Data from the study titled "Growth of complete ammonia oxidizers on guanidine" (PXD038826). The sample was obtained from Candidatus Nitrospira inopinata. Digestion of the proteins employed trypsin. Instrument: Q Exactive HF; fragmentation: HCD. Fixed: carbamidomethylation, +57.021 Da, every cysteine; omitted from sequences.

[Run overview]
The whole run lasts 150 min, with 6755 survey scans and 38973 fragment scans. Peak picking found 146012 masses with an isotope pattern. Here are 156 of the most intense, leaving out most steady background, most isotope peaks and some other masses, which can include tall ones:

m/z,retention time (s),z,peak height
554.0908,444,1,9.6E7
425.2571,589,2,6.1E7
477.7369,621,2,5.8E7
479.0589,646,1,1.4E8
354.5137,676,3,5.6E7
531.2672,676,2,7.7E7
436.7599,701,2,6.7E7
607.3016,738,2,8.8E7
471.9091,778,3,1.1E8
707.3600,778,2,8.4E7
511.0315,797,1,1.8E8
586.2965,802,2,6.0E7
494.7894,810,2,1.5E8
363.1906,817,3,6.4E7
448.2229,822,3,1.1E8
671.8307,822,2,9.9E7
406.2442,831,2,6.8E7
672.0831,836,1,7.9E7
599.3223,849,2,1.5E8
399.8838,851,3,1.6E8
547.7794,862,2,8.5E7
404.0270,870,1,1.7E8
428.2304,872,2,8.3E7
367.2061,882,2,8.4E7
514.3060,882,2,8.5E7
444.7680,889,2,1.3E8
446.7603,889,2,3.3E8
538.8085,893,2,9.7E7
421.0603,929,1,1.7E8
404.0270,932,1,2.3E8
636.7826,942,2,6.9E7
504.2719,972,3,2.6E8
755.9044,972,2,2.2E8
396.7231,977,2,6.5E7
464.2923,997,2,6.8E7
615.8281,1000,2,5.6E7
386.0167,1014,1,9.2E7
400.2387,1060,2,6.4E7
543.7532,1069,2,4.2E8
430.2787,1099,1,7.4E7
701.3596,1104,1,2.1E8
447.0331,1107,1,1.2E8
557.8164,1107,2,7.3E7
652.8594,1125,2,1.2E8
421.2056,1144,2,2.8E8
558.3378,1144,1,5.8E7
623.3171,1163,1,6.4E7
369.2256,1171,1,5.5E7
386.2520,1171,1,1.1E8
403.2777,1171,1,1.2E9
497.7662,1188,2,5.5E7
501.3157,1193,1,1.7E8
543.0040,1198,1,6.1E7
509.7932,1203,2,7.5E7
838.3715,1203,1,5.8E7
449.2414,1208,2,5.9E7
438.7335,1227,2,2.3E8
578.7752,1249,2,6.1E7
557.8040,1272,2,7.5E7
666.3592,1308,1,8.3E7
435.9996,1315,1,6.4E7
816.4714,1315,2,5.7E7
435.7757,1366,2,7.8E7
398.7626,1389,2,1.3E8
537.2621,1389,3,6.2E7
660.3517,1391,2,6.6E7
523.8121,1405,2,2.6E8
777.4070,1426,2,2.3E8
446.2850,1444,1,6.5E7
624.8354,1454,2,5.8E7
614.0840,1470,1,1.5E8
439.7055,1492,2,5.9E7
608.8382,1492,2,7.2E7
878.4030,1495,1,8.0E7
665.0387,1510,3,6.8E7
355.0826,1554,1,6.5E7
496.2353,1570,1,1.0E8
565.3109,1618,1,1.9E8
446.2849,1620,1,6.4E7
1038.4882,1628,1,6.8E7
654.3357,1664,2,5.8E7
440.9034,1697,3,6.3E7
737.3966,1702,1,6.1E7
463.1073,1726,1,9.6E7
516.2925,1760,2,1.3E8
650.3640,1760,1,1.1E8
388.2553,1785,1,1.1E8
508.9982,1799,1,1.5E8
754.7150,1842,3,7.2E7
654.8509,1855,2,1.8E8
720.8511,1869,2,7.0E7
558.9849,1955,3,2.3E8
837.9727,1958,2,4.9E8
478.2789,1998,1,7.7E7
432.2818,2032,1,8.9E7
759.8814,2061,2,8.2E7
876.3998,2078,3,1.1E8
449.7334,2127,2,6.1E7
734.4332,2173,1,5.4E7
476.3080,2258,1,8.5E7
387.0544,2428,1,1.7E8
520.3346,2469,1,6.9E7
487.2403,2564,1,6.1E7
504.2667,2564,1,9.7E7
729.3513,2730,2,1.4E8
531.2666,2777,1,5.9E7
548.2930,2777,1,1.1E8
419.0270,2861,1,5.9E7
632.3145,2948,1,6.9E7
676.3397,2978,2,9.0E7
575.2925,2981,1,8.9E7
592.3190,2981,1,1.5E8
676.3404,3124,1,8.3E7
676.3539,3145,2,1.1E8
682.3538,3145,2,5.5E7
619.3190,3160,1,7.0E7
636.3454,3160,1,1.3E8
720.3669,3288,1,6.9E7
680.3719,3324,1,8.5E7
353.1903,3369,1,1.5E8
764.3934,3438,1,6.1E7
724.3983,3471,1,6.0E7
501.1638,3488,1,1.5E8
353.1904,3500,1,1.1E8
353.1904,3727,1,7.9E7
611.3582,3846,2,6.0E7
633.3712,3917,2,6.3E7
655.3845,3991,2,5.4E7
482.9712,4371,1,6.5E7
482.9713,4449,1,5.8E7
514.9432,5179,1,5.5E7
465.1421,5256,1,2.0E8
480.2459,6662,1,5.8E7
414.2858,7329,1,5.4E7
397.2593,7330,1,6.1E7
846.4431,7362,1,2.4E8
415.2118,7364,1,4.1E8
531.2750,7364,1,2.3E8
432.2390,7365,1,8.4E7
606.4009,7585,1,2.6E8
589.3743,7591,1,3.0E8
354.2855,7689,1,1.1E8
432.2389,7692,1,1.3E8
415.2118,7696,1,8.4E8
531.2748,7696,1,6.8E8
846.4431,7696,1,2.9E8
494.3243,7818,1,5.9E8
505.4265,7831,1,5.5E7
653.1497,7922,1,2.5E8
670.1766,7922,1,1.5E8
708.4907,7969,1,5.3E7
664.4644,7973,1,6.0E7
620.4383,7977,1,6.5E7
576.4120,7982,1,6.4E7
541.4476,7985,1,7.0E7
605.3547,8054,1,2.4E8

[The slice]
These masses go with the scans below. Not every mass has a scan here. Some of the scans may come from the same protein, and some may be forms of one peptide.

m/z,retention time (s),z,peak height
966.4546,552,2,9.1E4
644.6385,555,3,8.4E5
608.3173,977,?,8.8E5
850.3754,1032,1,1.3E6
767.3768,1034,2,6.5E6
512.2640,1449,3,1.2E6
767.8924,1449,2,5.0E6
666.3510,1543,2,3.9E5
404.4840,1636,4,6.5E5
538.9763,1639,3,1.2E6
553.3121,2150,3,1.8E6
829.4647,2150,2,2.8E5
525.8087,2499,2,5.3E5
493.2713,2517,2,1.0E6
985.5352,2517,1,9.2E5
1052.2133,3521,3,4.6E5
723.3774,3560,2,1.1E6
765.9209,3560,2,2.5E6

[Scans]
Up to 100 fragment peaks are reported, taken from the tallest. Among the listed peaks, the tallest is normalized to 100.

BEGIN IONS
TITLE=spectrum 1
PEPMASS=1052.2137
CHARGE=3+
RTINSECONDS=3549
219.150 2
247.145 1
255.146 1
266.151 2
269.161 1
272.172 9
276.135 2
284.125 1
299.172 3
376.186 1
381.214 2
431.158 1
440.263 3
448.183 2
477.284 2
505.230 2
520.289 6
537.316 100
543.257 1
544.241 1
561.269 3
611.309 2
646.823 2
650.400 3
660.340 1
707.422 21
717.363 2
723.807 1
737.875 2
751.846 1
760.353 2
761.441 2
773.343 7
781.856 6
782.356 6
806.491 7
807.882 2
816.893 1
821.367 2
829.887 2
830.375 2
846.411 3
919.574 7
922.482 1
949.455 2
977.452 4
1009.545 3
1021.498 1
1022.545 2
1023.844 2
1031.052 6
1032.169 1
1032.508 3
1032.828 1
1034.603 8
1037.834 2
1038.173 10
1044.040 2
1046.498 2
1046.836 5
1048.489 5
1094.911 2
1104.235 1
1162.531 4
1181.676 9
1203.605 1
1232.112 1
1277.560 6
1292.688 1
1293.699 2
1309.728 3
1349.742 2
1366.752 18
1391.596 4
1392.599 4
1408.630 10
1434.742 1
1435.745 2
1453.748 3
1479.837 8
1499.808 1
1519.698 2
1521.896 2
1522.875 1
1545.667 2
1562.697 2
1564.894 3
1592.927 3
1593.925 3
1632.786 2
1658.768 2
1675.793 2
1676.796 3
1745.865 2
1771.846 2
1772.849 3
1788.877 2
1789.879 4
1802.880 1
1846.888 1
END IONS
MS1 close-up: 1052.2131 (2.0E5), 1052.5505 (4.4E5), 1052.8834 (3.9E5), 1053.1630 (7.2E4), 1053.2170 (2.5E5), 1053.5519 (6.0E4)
Assigned peaks: none
Best match: unassigned

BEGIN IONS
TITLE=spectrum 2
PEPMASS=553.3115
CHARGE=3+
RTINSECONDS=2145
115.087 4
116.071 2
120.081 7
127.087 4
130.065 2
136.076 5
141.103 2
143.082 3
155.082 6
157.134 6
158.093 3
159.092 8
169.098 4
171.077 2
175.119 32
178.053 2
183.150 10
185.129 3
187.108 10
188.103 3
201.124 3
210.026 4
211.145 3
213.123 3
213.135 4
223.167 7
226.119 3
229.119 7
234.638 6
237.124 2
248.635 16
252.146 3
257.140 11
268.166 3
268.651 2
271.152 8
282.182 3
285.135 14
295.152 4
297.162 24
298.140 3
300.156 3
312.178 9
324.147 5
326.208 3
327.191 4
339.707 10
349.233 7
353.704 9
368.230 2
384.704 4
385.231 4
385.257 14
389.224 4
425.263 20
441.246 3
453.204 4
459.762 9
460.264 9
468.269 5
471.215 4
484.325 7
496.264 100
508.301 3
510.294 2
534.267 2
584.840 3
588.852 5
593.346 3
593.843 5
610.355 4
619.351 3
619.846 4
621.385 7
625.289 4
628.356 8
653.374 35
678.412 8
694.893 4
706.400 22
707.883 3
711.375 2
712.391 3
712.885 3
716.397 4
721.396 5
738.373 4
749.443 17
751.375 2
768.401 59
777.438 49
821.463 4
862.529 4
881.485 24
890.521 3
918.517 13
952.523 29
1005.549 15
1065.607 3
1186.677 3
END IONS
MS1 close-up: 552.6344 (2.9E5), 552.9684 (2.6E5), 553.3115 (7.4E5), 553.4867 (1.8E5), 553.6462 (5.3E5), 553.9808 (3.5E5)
Assigned peaks: {"496.26": "b4+", "768.40": "y6+", "777.44": "b7+", "653.37": "y5+", "175.12": "y1+", "952.52": "y8+", "881.49": "y7+", "297.16": "b5++", "706.40": "b6+", "425.26": "y3+", "749.44": "a7+", "248.64": "b4++", "1005.55": "b9+", "183.15": "PL-CO internal", "312.18": "y2+", "353.70": "b6++", "271.15": "b2+", "229.12": "ID internal", "157.13": "LA-CO internal", "468.27": "a4+", "327.19": "y5++", "295.15": "y2-NH3+", "384.70": "y6++", "862.53": "a8+", "213.14": "y3++", "389.22": "b7++", "201.12": "ID-CO internal", "282.18": "PLA internal", "211.15": "PL internal", "300.16": "AID internal", "185.13": "LA internal", "226.12": "PQ internal", "441.25": "y7++", "1065.61": "y9+", "890.52": "b8+", "158.09": "y1-NH3+", "268.65": "y4-H2O++", "751.38": "y6-NH3+", "510.29": "PLAID internal"}
Best match: (carb)-ARPQPLAIDVELHR
Confidence in the match: very likely, 85%
Protein: dihydroneopterin aldolase (NITINOP_2001, A0A0S4KUJ3, Candidatus Nitrospira)

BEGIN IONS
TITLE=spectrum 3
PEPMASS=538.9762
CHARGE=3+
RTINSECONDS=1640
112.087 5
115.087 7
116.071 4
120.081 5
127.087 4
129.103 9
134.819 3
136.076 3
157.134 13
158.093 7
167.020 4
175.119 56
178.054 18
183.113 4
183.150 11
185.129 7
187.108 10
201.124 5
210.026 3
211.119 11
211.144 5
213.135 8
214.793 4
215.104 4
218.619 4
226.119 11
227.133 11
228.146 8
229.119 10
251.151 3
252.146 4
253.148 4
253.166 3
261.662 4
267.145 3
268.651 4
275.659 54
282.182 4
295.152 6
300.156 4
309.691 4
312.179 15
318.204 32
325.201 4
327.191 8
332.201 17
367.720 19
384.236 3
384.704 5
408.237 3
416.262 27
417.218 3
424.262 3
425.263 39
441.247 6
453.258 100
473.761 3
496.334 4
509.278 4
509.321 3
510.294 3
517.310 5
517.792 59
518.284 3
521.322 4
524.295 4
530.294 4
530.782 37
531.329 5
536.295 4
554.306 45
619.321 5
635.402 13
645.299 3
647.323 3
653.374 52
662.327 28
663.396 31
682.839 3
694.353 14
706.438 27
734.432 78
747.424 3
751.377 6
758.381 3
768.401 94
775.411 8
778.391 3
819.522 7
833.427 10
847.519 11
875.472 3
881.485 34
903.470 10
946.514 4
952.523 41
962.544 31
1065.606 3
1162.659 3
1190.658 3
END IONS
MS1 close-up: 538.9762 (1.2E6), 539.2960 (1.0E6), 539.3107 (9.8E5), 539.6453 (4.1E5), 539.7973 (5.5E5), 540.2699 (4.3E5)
Against scan 2, the neutral mass is about 43.01 Da lighter. The peaks in common include that scan's y5+, y5++, y6+, y6++, y7+, y7++, y8+ and y9+. Moved by the same mass, divided by the ion's charge: that scan's b2+ to 228.15, b4+ to 453.26, b4++ to 227.13, b5++ to 275.66, b6+ to 663.40.
Assigned peaks: {"453.26": "b4+", "768.40": "y6+", "734.43": "b7+", "175.12": "y1+", "275.66": "b5++", "653.37": "y5+", "554.31": "y4+", "952.52": "y8+", "425.26": "y3+", "881.49": "y7+", "962.54": "b9+", "663.40": "b6+", "706.44": "a7+", "367.72": "b7++", "332.20": "b6++", "312.18": "y2+", "157.13": "LA-CO internal", "635.40": "a6+", "183.15": "PL-CO internal", "211.12": "b2-NH3+", "226.12": "PQ internal", "227.13": "b4++", "847.52": "b8+", "187.11": "DV-CO internal", "229.12": "ID internal", "228.15": "b2+", "213.14": "y3++", "327.19": "y5++", "185.13": "LA internal", "158.09": "y1-NH3+", "819.52": "a8+", "751.38": "y6-NH3+", "295.15": "y2-NH3+", "441.25": "y7++", "201.12": "ID-CO internal", "211.14": "PL internal", "112.09": "immonium R-NH3", "384.70": "y6++", "268.65": "y4-H2O++", "300.16": "AID internal", "536.30": "y4-H2O+", "325.20": "b3+", "282.18": "PLA internal", "218.62": "b4-NH3++", "215.10": "DV internal", "510.29": "PLAID internal", "1162.66": "y10+", "267.15": "b5-NH3++", "424.26": "b8++", "1065.61": "y9+", "1190.66": "b11+", "251.15": "LH internal", "408.24": "y3-NH3+"}
Best match: ARPQPLAIDVELHR
Confidence in the match: near certain, 99%
Protein: dihydroneopterin aldolase (NITINOP_2001, A0A0S4KUJ3, Candidatus Nitrospira)

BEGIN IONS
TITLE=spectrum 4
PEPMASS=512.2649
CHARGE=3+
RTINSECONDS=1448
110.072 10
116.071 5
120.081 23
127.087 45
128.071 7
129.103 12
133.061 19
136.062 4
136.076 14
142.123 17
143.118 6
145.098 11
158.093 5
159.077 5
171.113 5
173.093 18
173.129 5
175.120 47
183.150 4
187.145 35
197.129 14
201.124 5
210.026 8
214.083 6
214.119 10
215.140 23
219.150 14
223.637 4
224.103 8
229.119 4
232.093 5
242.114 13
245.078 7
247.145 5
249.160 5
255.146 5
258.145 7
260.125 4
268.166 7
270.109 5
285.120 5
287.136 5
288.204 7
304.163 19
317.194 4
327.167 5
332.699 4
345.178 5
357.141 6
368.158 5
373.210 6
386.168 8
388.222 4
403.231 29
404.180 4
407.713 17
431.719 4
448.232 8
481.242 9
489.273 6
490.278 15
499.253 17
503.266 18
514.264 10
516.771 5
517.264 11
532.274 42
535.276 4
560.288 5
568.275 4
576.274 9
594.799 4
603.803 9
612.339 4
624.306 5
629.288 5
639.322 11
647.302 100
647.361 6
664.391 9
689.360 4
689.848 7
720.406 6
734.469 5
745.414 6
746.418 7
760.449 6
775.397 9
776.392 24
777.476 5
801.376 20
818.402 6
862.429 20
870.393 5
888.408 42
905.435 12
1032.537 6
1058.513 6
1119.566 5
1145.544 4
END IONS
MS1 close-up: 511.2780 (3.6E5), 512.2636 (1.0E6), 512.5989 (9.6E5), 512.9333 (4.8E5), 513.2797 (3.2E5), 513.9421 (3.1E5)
Assigned peaks: {"647.30": "y5+", "175.12": "y1+", "532.27": "y4+", "403.23": "y3+", "862.43": "y7+", "304.16": "y2+", "242.11": "TAS-H2O internal", "129.10": "a1+", "639.32": "y12++", "514.26": "y4-H2O+", "775.40": "y6+", "603.80": "y11++", "258.15": "b2+", "689.85": "y13++", "214.08": "SSG-H2O internal", "1032.54": "y9+", "345.18": "SSGL internal", "1119.57": "y10+", "560.29": "y10++", "158.09": "y1-NH3+", "232.09": "SSG internal", "629.29": "y5-H2O+", "287.14": "y2-NH3+", "516.77": "y9++", "431.72": "y7++", "260.13": "TAS internal", "594.80": "y11-H2O++"}
Best match: (carb)-ITASSGLSKDEVER
Confidence in the match: toss-up, 55%
Other contenders: ITASSGLSK(carb)DEVER (long shot, 30%)
The peaks do not settle the modification site.
Protein: Chaperone protein DnaK (dnaK, A0A0S4KWA8, Candidatus Nitrospira)

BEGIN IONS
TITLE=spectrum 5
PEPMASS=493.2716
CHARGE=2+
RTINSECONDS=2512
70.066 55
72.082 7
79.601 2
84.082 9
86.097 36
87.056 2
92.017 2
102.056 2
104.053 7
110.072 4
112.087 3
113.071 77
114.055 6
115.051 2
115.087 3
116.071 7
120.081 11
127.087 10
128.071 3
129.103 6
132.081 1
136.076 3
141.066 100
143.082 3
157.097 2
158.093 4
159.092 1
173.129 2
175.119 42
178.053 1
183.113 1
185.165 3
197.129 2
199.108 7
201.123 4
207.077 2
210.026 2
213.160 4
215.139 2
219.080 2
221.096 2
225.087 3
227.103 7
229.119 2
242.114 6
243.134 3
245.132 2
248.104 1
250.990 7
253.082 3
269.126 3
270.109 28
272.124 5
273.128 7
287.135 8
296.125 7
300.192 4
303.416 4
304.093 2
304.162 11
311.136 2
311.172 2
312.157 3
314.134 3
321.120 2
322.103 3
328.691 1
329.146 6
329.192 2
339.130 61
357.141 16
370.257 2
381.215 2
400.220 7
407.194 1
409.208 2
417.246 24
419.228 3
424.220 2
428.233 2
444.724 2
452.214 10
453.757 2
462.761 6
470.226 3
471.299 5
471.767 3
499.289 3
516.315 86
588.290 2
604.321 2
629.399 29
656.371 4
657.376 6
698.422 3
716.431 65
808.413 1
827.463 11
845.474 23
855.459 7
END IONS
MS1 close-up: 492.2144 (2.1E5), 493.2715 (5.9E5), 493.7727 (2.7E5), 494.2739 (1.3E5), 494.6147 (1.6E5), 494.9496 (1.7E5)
Assigned peaks: {"141.07": "b1+", "516.32": "y4+", "113.07": "a1+", "716.43": "y6+", "339.13": "b3-H2O+", "70.07": "immonium P", "175.12": "y1+", "86.10": "immonium L/I", "629.40": "y5+", "270.11": "b2+", "417.25": "y3+", "845.47": "y7+", "357.14": "b3+", "827.46": "y7-H2O+", "304.16": "y2+", "452.21": "b4-H2O+", "287.14": "y2-NH3+", "72.08": "immonium V", "400.22": "y3-NH3+", "242.11": "a2+", "329.15": "a3+", "201.12": "SI internal", "158.09": "y1-NH3+", "213.16": "IV internal", "300.19": "SIV internal", "499.29": "y4-NH3+", "185.17": "IV-CO internal", "470.23": "b4+", "698.42": "y6-H2O+", "112.09": "immonium R-NH3", "243.13": "IE internal", "102.06": "immonium E", "215.14": "IE-CO internal", "173.13": "SI-CO internal", "183.11": "SI-H2O internal"}
Best match: (carb)-PESIVIER
Confidence in the match: very likely, 85%
Protein: dihydroneopterin aldolase (NITINOP_2001, A0A0S4KUJ3, Candidatus Nitrospira)

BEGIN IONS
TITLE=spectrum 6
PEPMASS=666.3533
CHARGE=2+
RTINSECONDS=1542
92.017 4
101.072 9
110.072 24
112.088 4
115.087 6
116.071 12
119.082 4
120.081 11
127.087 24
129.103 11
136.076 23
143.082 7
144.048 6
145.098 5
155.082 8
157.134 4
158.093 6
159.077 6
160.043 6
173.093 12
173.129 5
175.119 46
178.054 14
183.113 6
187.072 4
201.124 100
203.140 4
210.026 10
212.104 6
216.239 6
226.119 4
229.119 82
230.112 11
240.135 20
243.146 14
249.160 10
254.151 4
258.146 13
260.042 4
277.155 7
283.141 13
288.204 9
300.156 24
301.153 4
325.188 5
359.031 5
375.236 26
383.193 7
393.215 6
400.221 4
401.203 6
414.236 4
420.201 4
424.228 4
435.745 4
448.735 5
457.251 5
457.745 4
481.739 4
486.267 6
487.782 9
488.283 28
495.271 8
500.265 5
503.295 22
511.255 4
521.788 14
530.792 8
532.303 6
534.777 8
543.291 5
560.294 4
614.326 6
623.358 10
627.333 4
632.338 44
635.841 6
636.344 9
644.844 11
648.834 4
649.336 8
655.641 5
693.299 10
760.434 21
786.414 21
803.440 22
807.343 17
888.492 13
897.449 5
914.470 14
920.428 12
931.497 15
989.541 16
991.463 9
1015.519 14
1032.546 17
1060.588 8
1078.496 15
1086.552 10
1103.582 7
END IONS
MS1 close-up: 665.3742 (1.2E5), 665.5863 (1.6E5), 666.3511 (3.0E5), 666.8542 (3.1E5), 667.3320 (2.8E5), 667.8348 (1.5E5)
Assigned peaks: {"201.12": "a2+", "229.12": "b2+", "175.12": "y1+", "632.34": "y5+", "375.24": "y3+", "300.16": "b3+", "503.30": "y4+", "803.44": "y6+", "786.41": "y6-NH3+", "1032.55": "y8+", "931.50": "y7+", "914.47": "y7-NH3+", "1015.52": "y8-NH3+", "283.14": "K(carb)E-H2O internal", "173.09": "AT internal", "230.11": "TQ internal", "1086.55": "y9-NH3+", "288.20": "y2+", "101.07": "immonium Q", "155.08": "AT-H2O internal", "383.19": "b4-H2O+", "1103.58": "y9+", "401.20": "b4+", "212.10": "TQ-H2O internal", "158.09": "y1-NH3+", "393.22": "y6-H2O++", "486.27": "y4-NH3+", "614.33": "y5-H2O+", "457.25": "y7-H2O++", "145.10": "AT-CO internal", "543.29": "y9-H2O++", "112.09": "immonium R-NH3", "301.15": "K(carb)E internal", "511.26": "b5-H2O+", "414.24": "LATQ internal"}
Best match: DLATQK(carb)EQSIR
Confidence in the match: very likely, 90%
Protein: Chaperone protein DnaK (dnaK, A0A0S4KWA8, Candidatus Nitrospira)

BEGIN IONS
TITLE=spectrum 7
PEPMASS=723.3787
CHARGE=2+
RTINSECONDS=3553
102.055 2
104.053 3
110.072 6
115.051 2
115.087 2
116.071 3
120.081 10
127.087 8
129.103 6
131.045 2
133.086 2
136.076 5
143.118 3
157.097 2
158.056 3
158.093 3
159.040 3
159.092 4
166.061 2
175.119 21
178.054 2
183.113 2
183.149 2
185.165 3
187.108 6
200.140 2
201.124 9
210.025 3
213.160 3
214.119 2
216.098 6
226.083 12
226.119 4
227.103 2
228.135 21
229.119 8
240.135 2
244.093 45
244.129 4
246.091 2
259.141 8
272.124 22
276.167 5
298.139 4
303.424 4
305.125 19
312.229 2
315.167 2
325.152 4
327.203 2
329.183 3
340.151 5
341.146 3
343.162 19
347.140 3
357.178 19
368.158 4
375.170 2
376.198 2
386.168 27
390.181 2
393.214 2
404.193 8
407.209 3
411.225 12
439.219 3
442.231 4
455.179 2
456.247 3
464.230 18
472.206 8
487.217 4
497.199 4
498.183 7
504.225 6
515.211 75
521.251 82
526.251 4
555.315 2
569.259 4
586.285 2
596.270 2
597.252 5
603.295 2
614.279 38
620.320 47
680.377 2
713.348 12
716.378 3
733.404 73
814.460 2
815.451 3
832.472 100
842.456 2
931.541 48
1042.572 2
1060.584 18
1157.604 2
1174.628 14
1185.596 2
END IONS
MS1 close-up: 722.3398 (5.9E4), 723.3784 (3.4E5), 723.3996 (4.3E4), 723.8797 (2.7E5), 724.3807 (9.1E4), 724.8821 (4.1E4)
Assigned peaks: {"832.47": "y8+", "521.25": "y5+", "515.21": "b4+", "733.40": "y7+", "931.54": "y9+", "620.32": "y6+", "244.09": "NE internal", "614.28": "b5+", "386.17": "b3+", "272.12": "b2+", "175.12": "y1+", "228.14": "IN internal", "357.18": "INE internal", "343.16": "NEV internal", "464.23": "y4+", "1060.58": "y10+", "1174.63": "y11+", "226.08": "NE-H2O internal", "713.35": "b6+", "201.12": "EV-CO internal", "229.12": "EV internal", "259.14": "y2-NH3+", "498.18": "b4-NH3+", "504.23": "y5-NH3+", "129.10": "VG-CO internal", "216.10": "NE-CO internal", "597.25": "b5-NH3+", "276.17": "y2+", "325.15": "NEV-H2O internal", "244.13": "a2+", "497.20": "b4-H2O+", "442.23": "NEVV internal", "487.22": "a4+", "368.16": "b3-H2O+", "159.04": "b1+", "158.09": "y1-NH3+", "456.25": "INEV internal", "347.14": "GGMT internal", "407.21": "y3+", "213.16": "VL internal", "104.05": "immonium M", "716.38": "y7-NH3+", "185.17": "VL-CO internal", "815.45": "y8-NH3+", "157.10": "VG internal", "200.14": "IN-CO internal", "603.30": "y6-NH3+", "1042.57": "y10-H2O+", "586.29": "a5+", "327.20": "LVGG internal", "312.23": "VVL internal", "246.09": "GGM internal", "1157.60": "y11-NH3+", "102.06": "immonium E", "814.46": "y8-H2O+", "214.12": "VGG internal", "596.27": "b5-H2O+", "115.05": "GG internal", "390.18": "y3-NH3+", "131.05": "a1+"}
Best match: (carb)-DINEVVLVGGMTR
Confidence in the match: likely, 80%
Protein: Chaperone protein DnaK (dnaK, A0A0S4KWA8, Candidatus Nitrospira), if the peptide is right

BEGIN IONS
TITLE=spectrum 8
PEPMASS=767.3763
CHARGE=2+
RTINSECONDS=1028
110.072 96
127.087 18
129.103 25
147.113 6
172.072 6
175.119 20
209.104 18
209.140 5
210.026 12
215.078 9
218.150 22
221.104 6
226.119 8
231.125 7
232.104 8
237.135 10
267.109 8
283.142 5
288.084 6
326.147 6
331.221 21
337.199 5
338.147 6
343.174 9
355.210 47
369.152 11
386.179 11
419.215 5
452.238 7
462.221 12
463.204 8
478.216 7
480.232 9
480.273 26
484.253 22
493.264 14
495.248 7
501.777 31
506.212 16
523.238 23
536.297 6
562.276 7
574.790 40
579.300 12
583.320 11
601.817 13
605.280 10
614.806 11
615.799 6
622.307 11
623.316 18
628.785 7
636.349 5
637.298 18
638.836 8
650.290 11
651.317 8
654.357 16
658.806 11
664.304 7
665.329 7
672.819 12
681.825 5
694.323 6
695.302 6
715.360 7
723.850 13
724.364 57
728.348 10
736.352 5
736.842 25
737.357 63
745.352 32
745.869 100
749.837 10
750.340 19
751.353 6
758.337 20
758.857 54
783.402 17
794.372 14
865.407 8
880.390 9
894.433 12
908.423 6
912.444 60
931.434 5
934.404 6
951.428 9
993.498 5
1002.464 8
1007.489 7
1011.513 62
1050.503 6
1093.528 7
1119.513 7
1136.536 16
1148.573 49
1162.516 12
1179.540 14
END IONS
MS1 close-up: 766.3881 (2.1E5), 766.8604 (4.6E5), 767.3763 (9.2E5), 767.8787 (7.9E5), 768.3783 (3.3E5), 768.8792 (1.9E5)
Assigned peaks: none
Best match: unassigned

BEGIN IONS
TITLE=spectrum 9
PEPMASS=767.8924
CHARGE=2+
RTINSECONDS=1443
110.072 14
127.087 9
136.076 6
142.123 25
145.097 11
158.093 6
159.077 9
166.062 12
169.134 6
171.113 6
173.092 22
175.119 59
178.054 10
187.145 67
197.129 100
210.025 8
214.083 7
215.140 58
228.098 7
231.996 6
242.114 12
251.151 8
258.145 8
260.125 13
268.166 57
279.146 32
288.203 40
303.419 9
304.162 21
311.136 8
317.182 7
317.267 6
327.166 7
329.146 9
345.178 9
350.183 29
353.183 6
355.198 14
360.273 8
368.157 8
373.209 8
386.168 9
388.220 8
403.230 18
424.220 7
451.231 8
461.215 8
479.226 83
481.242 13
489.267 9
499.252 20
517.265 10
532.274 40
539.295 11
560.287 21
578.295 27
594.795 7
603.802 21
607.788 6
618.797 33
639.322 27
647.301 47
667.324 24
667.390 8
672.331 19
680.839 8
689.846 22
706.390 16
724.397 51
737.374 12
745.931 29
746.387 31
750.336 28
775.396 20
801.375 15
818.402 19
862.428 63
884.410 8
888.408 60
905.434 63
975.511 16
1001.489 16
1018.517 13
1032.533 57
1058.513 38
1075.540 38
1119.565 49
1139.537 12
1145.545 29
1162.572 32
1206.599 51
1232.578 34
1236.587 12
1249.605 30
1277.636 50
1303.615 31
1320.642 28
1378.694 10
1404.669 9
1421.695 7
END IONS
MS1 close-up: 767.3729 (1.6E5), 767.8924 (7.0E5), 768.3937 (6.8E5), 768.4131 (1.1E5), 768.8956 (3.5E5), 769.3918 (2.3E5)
Assigned peaks: none
Best match: no peptide assigned

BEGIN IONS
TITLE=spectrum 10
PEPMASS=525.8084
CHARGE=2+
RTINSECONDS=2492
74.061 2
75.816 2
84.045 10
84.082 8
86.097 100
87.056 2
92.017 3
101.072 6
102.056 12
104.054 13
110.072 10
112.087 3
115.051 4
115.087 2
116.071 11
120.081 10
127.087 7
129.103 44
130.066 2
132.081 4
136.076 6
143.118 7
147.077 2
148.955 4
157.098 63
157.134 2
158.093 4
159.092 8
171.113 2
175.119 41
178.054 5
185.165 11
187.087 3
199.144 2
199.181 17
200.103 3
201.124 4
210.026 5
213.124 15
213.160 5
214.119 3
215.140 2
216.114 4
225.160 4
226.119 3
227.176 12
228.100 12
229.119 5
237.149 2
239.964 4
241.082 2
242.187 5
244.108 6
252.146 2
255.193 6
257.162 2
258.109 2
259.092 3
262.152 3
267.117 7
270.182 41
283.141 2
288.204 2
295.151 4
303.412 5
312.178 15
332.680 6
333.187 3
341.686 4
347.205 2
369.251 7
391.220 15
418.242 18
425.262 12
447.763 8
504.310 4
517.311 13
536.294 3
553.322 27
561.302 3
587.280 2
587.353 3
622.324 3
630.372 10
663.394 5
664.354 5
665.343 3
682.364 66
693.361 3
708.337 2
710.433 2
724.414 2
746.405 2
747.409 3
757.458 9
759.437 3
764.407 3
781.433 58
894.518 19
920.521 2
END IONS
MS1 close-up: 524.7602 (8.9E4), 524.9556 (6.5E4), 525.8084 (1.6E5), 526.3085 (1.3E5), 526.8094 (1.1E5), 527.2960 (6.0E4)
Assigned peaks: {"86.10": "immonium L/I", "682.36": "y5+", "157.10": "b1+", "781.43": "y6+", "129.10": "a1+", "175.12": "y1+", "270.18": "b2+", "553.32": "y4+", "894.52": "y7+", "391.22": "y6++", "312.18": "y2+", "102.06": "immonium E", "425.26": "y3+", "185.17": "LV-CO internal", "110.07": "immonium H", "84.05": "immonium E-H2O", "447.76": "y7++", "369.25": "b3+", "101.07": "immonium Q", "332.68": "y5-H2O++", "229.12": "VE internal", "213.16": "LV internal", "664.35": "y5-H2O+", "242.19": "a2+", "201.12": "VE-CO internal", "158.09": "y1-NH3+", "295.15": "y2-NH3+", "341.69": "y5++", "536.29": "y4-NH3+", "665.34": "y5-NH3+", "112.09": "immonium R-NH3", "764.41": "y6-NH3+", "258.11": "EQ internal"}
Best match: (carb)-LLVEQLHR
Confidence in the match: very likely, 85%
Protein: dihydroneopterin aldolase (NITINOP_2001, A0A0S4KUJ3, Candidatus Nitrospira)

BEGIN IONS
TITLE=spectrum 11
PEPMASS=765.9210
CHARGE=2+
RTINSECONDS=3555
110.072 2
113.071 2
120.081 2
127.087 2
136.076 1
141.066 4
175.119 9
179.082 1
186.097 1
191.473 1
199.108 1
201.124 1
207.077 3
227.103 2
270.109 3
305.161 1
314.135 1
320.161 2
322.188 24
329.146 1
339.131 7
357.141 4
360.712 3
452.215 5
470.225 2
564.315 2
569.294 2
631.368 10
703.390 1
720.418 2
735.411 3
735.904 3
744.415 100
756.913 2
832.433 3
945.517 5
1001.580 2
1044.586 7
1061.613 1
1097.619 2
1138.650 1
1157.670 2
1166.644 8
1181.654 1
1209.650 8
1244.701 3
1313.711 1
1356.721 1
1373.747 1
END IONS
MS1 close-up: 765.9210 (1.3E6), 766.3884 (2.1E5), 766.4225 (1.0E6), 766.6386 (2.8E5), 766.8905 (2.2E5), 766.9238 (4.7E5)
Relative to scan 5, the neutral mass is about 545.30 Da heavier. Recurring here: scan 5's b1+, b2+, b3+, b4+ and y1+. Shifted by that mass: scan 5's y4+ to 1061.61 (y8+ here).
Assigned peaks: {"322.19": "y2+", "631.37": "y10++", "175.12": "y1+", "1209.65": "b10+", "339.13": "b3-H2O+", "1044.59": "y8-NH3+", "945.52": "y7-NH3+", "452.22": "b4-H2O+", "141.07": "b1+", "357.14": "b3+", "270.11": "b2+", "832.43": "y6-NH3+", "1244.70": "y10-NH3+", "470.23": "b4+", "120.08": "immonium F", "113.07": "a1+", "720.42": "y5+", "564.32": "y4+", "569.29": "b5+", "1157.67": "y9-NH3+", "756.91": "prec-H2O++", "1181.65": "a10+", "703.39": "y5-NH3+", "1356.72": "b11+", "305.16": "y2-NH3+", "1061.61": "y8+", "329.15": "a3+", "1373.75": "y11-NH3+", "201.12": "SI internal"}
Best match: (carb)-PESIVIERLEFR
Confidence in the match: very likely, 85%
Protein: dihydroneopterin aldolase (NITINOP_2001, A0A0S4KUJ3, Candidatus Nitrospira)

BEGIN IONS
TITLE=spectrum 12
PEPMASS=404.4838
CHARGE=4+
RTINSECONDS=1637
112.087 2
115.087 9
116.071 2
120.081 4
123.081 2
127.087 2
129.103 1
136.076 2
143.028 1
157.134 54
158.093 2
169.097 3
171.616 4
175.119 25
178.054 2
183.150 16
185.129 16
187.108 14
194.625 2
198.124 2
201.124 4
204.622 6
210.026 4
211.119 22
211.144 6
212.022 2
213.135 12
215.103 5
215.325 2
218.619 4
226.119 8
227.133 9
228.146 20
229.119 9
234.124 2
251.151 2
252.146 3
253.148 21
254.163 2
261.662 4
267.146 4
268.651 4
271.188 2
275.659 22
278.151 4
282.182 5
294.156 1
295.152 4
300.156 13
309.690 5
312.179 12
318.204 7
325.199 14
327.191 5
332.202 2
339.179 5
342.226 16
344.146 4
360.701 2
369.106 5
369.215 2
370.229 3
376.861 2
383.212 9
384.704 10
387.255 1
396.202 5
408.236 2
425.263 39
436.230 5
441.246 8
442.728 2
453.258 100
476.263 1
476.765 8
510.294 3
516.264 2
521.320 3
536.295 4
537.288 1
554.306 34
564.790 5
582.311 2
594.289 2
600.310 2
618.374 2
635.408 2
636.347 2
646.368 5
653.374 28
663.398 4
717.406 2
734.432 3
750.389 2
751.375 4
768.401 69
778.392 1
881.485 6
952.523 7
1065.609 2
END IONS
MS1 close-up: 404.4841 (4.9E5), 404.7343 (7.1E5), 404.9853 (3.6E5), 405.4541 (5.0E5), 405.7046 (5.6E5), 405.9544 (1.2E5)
Same neutral mass as scan 3, in a different charge state and at about the same time. The peaks in common include that scan's y5+, y5++, y6+, y6++, y7+, y7++, y8+ and y9+.
Assigned peaks: {"453.26": "b4+", "768.40": "y6+", "157.13": "LA-CO internal", "425.26": "y3+", "554.31": "y4+", "653.37": "y5+", "175.12": "y1+", "275.66": "b5++", "211.12": "b2-NH3+", "228.15": "b2+", "185.13": "LA internal", "183.15": "PL-CO internal", "187.11": "DV-CO internal", "325.20": "b3+", "300.16": "AID internal", "312.18": "y2+", "213.14": "y3++", "384.70": "y6++", "227.13": "b4++", "229.12": "ID internal", "476.77": "y8++", "226.12": "PQ internal", "441.25": "y7++", "952.52": "y8+", "211.14": "PL internal", "881.49": "y7+", "204.62": "y3-NH3++", "327.19": "y5++", "646.37": "b6-NH3+", "282.18": "PLA internal", "436.23": "b4-NH3+", "215.10": "DV internal", "201.12": "ID-CO internal", "751.38": "y6-NH3+", "267.15": "b5-NH3++", "218.62": "b4-NH3++", "344.15": "DVE internal", "536.30": "y4-H2O+", "268.65": "y4-H2O++", "663.40": "b6+", "295.15": "y2-NH3+", "510.29": "PLAID internal", "734.43": "b7+", "408.24": "y3-NH3+", "750.39": "y6-H2O+", "158.09": "y1-NH3+", "717.41": "b7-NH3+", "254.16": "RP internal", "251.15": "LH internal", "1065.61": "y9+", "198.12": "PQ-CO internal", "332.20": "b6++", "112.09": "immonium R-NH3", "636.35": "y5-NH3+"}
Best match: ARPQPLAIDVELHR
Confidence in the match: near certain, 99%
Protein: dihydroneopterin aldolase (NITINOP_2001, A0A0S4KUJ3, Candidatus Nitrospira)

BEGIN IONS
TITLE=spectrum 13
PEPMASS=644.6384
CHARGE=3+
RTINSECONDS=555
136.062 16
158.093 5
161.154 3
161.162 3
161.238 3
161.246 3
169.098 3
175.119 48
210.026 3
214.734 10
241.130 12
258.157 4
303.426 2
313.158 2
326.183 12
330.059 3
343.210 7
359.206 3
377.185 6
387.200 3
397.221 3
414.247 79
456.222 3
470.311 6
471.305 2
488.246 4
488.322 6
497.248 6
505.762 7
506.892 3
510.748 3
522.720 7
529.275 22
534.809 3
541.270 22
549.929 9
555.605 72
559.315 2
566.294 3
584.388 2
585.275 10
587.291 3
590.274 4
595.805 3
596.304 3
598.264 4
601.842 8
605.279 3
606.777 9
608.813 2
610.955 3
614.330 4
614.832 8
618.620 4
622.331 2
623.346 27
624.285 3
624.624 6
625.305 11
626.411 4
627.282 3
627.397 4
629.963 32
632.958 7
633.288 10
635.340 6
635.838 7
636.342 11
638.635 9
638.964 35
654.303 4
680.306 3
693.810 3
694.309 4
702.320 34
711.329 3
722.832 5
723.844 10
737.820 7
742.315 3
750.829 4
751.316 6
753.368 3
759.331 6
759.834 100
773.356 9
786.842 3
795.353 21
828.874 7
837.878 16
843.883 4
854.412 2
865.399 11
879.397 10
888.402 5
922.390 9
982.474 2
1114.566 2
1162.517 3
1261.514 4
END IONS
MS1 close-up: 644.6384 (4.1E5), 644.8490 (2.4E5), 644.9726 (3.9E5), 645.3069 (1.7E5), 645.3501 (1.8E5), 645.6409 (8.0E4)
Assigned peaks: {"759.83": "b12++", "414.25": "y4+", "175.12": "y1+", "638.96": "prec-NH3+++", "702.32": "b11++", "529.28": "y5+", "795.35": "b13++", "837.88": "y14++", "326.18": "y3-NH3+", "241.13": "b2-NH3+", "625.31": "b5+", "879.40": "b15++", "773.36": "y13++", "638.64": "prec-H2O+++", "922.39": "y8+", "505.76": "b8++", "343.21": "y3+", "828.87": "y14-H2O++", "377.19": "b6++", "759.33": "y7+", "751.32": "b12-NH3++", "497.25": "b8-NH3++", "158.09": "y1-NH3+", "722.83": "y12++", "654.30": "y11++", "843.88": "b14++", "590.27": "y10++", "488.25": "b4+", "694.31": "b11-NH3++ 13C", "750.83": "b12-H2O++", "258.16": "b2+", "786.84": "b13-NH3++", "1162.52": "y10-NH3+", "753.37": "b6+", "587.29": "b9++", "397.22": "y4-NH3+", "169.10": "AP internal", "610.96": "y15+++", "387.20": "b3+", "693.81": "b11-NH3++", "359.21": "a3+", "313.16": "b5++", "854.41": "b7+"}
Best match: TRETHQTRYDDDAPAR
Confidence in the match: near certain, 99%
Protein: dihydroneopterin aldolase (NITINOP_2001, A0A0S4KUJ3, Candidatus Nitrospira)

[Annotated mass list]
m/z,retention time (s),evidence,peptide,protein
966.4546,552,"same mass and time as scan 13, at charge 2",TRETHQTRYDDDAPAR,dihydroneopterin aldolase (A0A0S4KUJ3)
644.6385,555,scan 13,TRETHQTRYDDDAPAR,dihydroneopterin aldolase (A0A0S4KUJ3)
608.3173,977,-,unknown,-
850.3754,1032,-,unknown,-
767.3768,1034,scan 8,unknown,-
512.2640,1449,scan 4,(carb)-ITASSGLSKDEVER (site uncertain),dnaK
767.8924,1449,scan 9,unknown,-
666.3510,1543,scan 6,DLATQK(carb)EQSIR,dnaK
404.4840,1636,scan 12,ARPQPLAIDVELHR,dihydroneopterin aldolase (A0A0S4KUJ3)
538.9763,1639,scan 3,ARPQPLAIDVELHR,dihydroneopterin aldolase (A0A0S4KUJ3)
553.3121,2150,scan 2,(carb)-ARPQPLAIDVELHR,dihydroneopterin aldolase (A0A0S4KUJ3)
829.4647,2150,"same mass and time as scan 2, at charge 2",(carb)-ARPQPLAIDVELHR,dihydroneopterin aldolase (A0A0S4KUJ3)
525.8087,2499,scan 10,(carb)-LLVEQLHR,dihydroneopterin aldolase (A0A0S4KUJ3)
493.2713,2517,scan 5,(carb)-PESIVIER,dihydroneopterin aldolase (A0A0S4KUJ3)
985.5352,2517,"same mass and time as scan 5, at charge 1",(carb)-PESIVIER,dihydroneopterin aldolase (A0A0S4KUJ3)
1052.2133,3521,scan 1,unknown,-
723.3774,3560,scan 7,(carb)-DINEVVLVGGMTR (uncertain),"dnaK, if the peptide is right"
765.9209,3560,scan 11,(carb)-PESIVIERLEFR,dihydroneopterin aldolase (A0A0S4KUJ3)

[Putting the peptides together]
- Scans 2, 3, 5, 10, 11, 12 and 13: 5 peptides of dihydroneopterin aldolase (NITINOP_2001, A0A0S4KUJ3, Candidatus Nitrospira). These scans cover residues 2-13, 24-37 and 118-141 of its 303 residues.
- Scans 4 and 6: 2 peptides of Chaperone protein DnaK (dnaK, A0A0S4KWA8, Candidatus Nitrospira). These scans cover residues 485-509 of its 643 residues. Scan 7 may belong here too.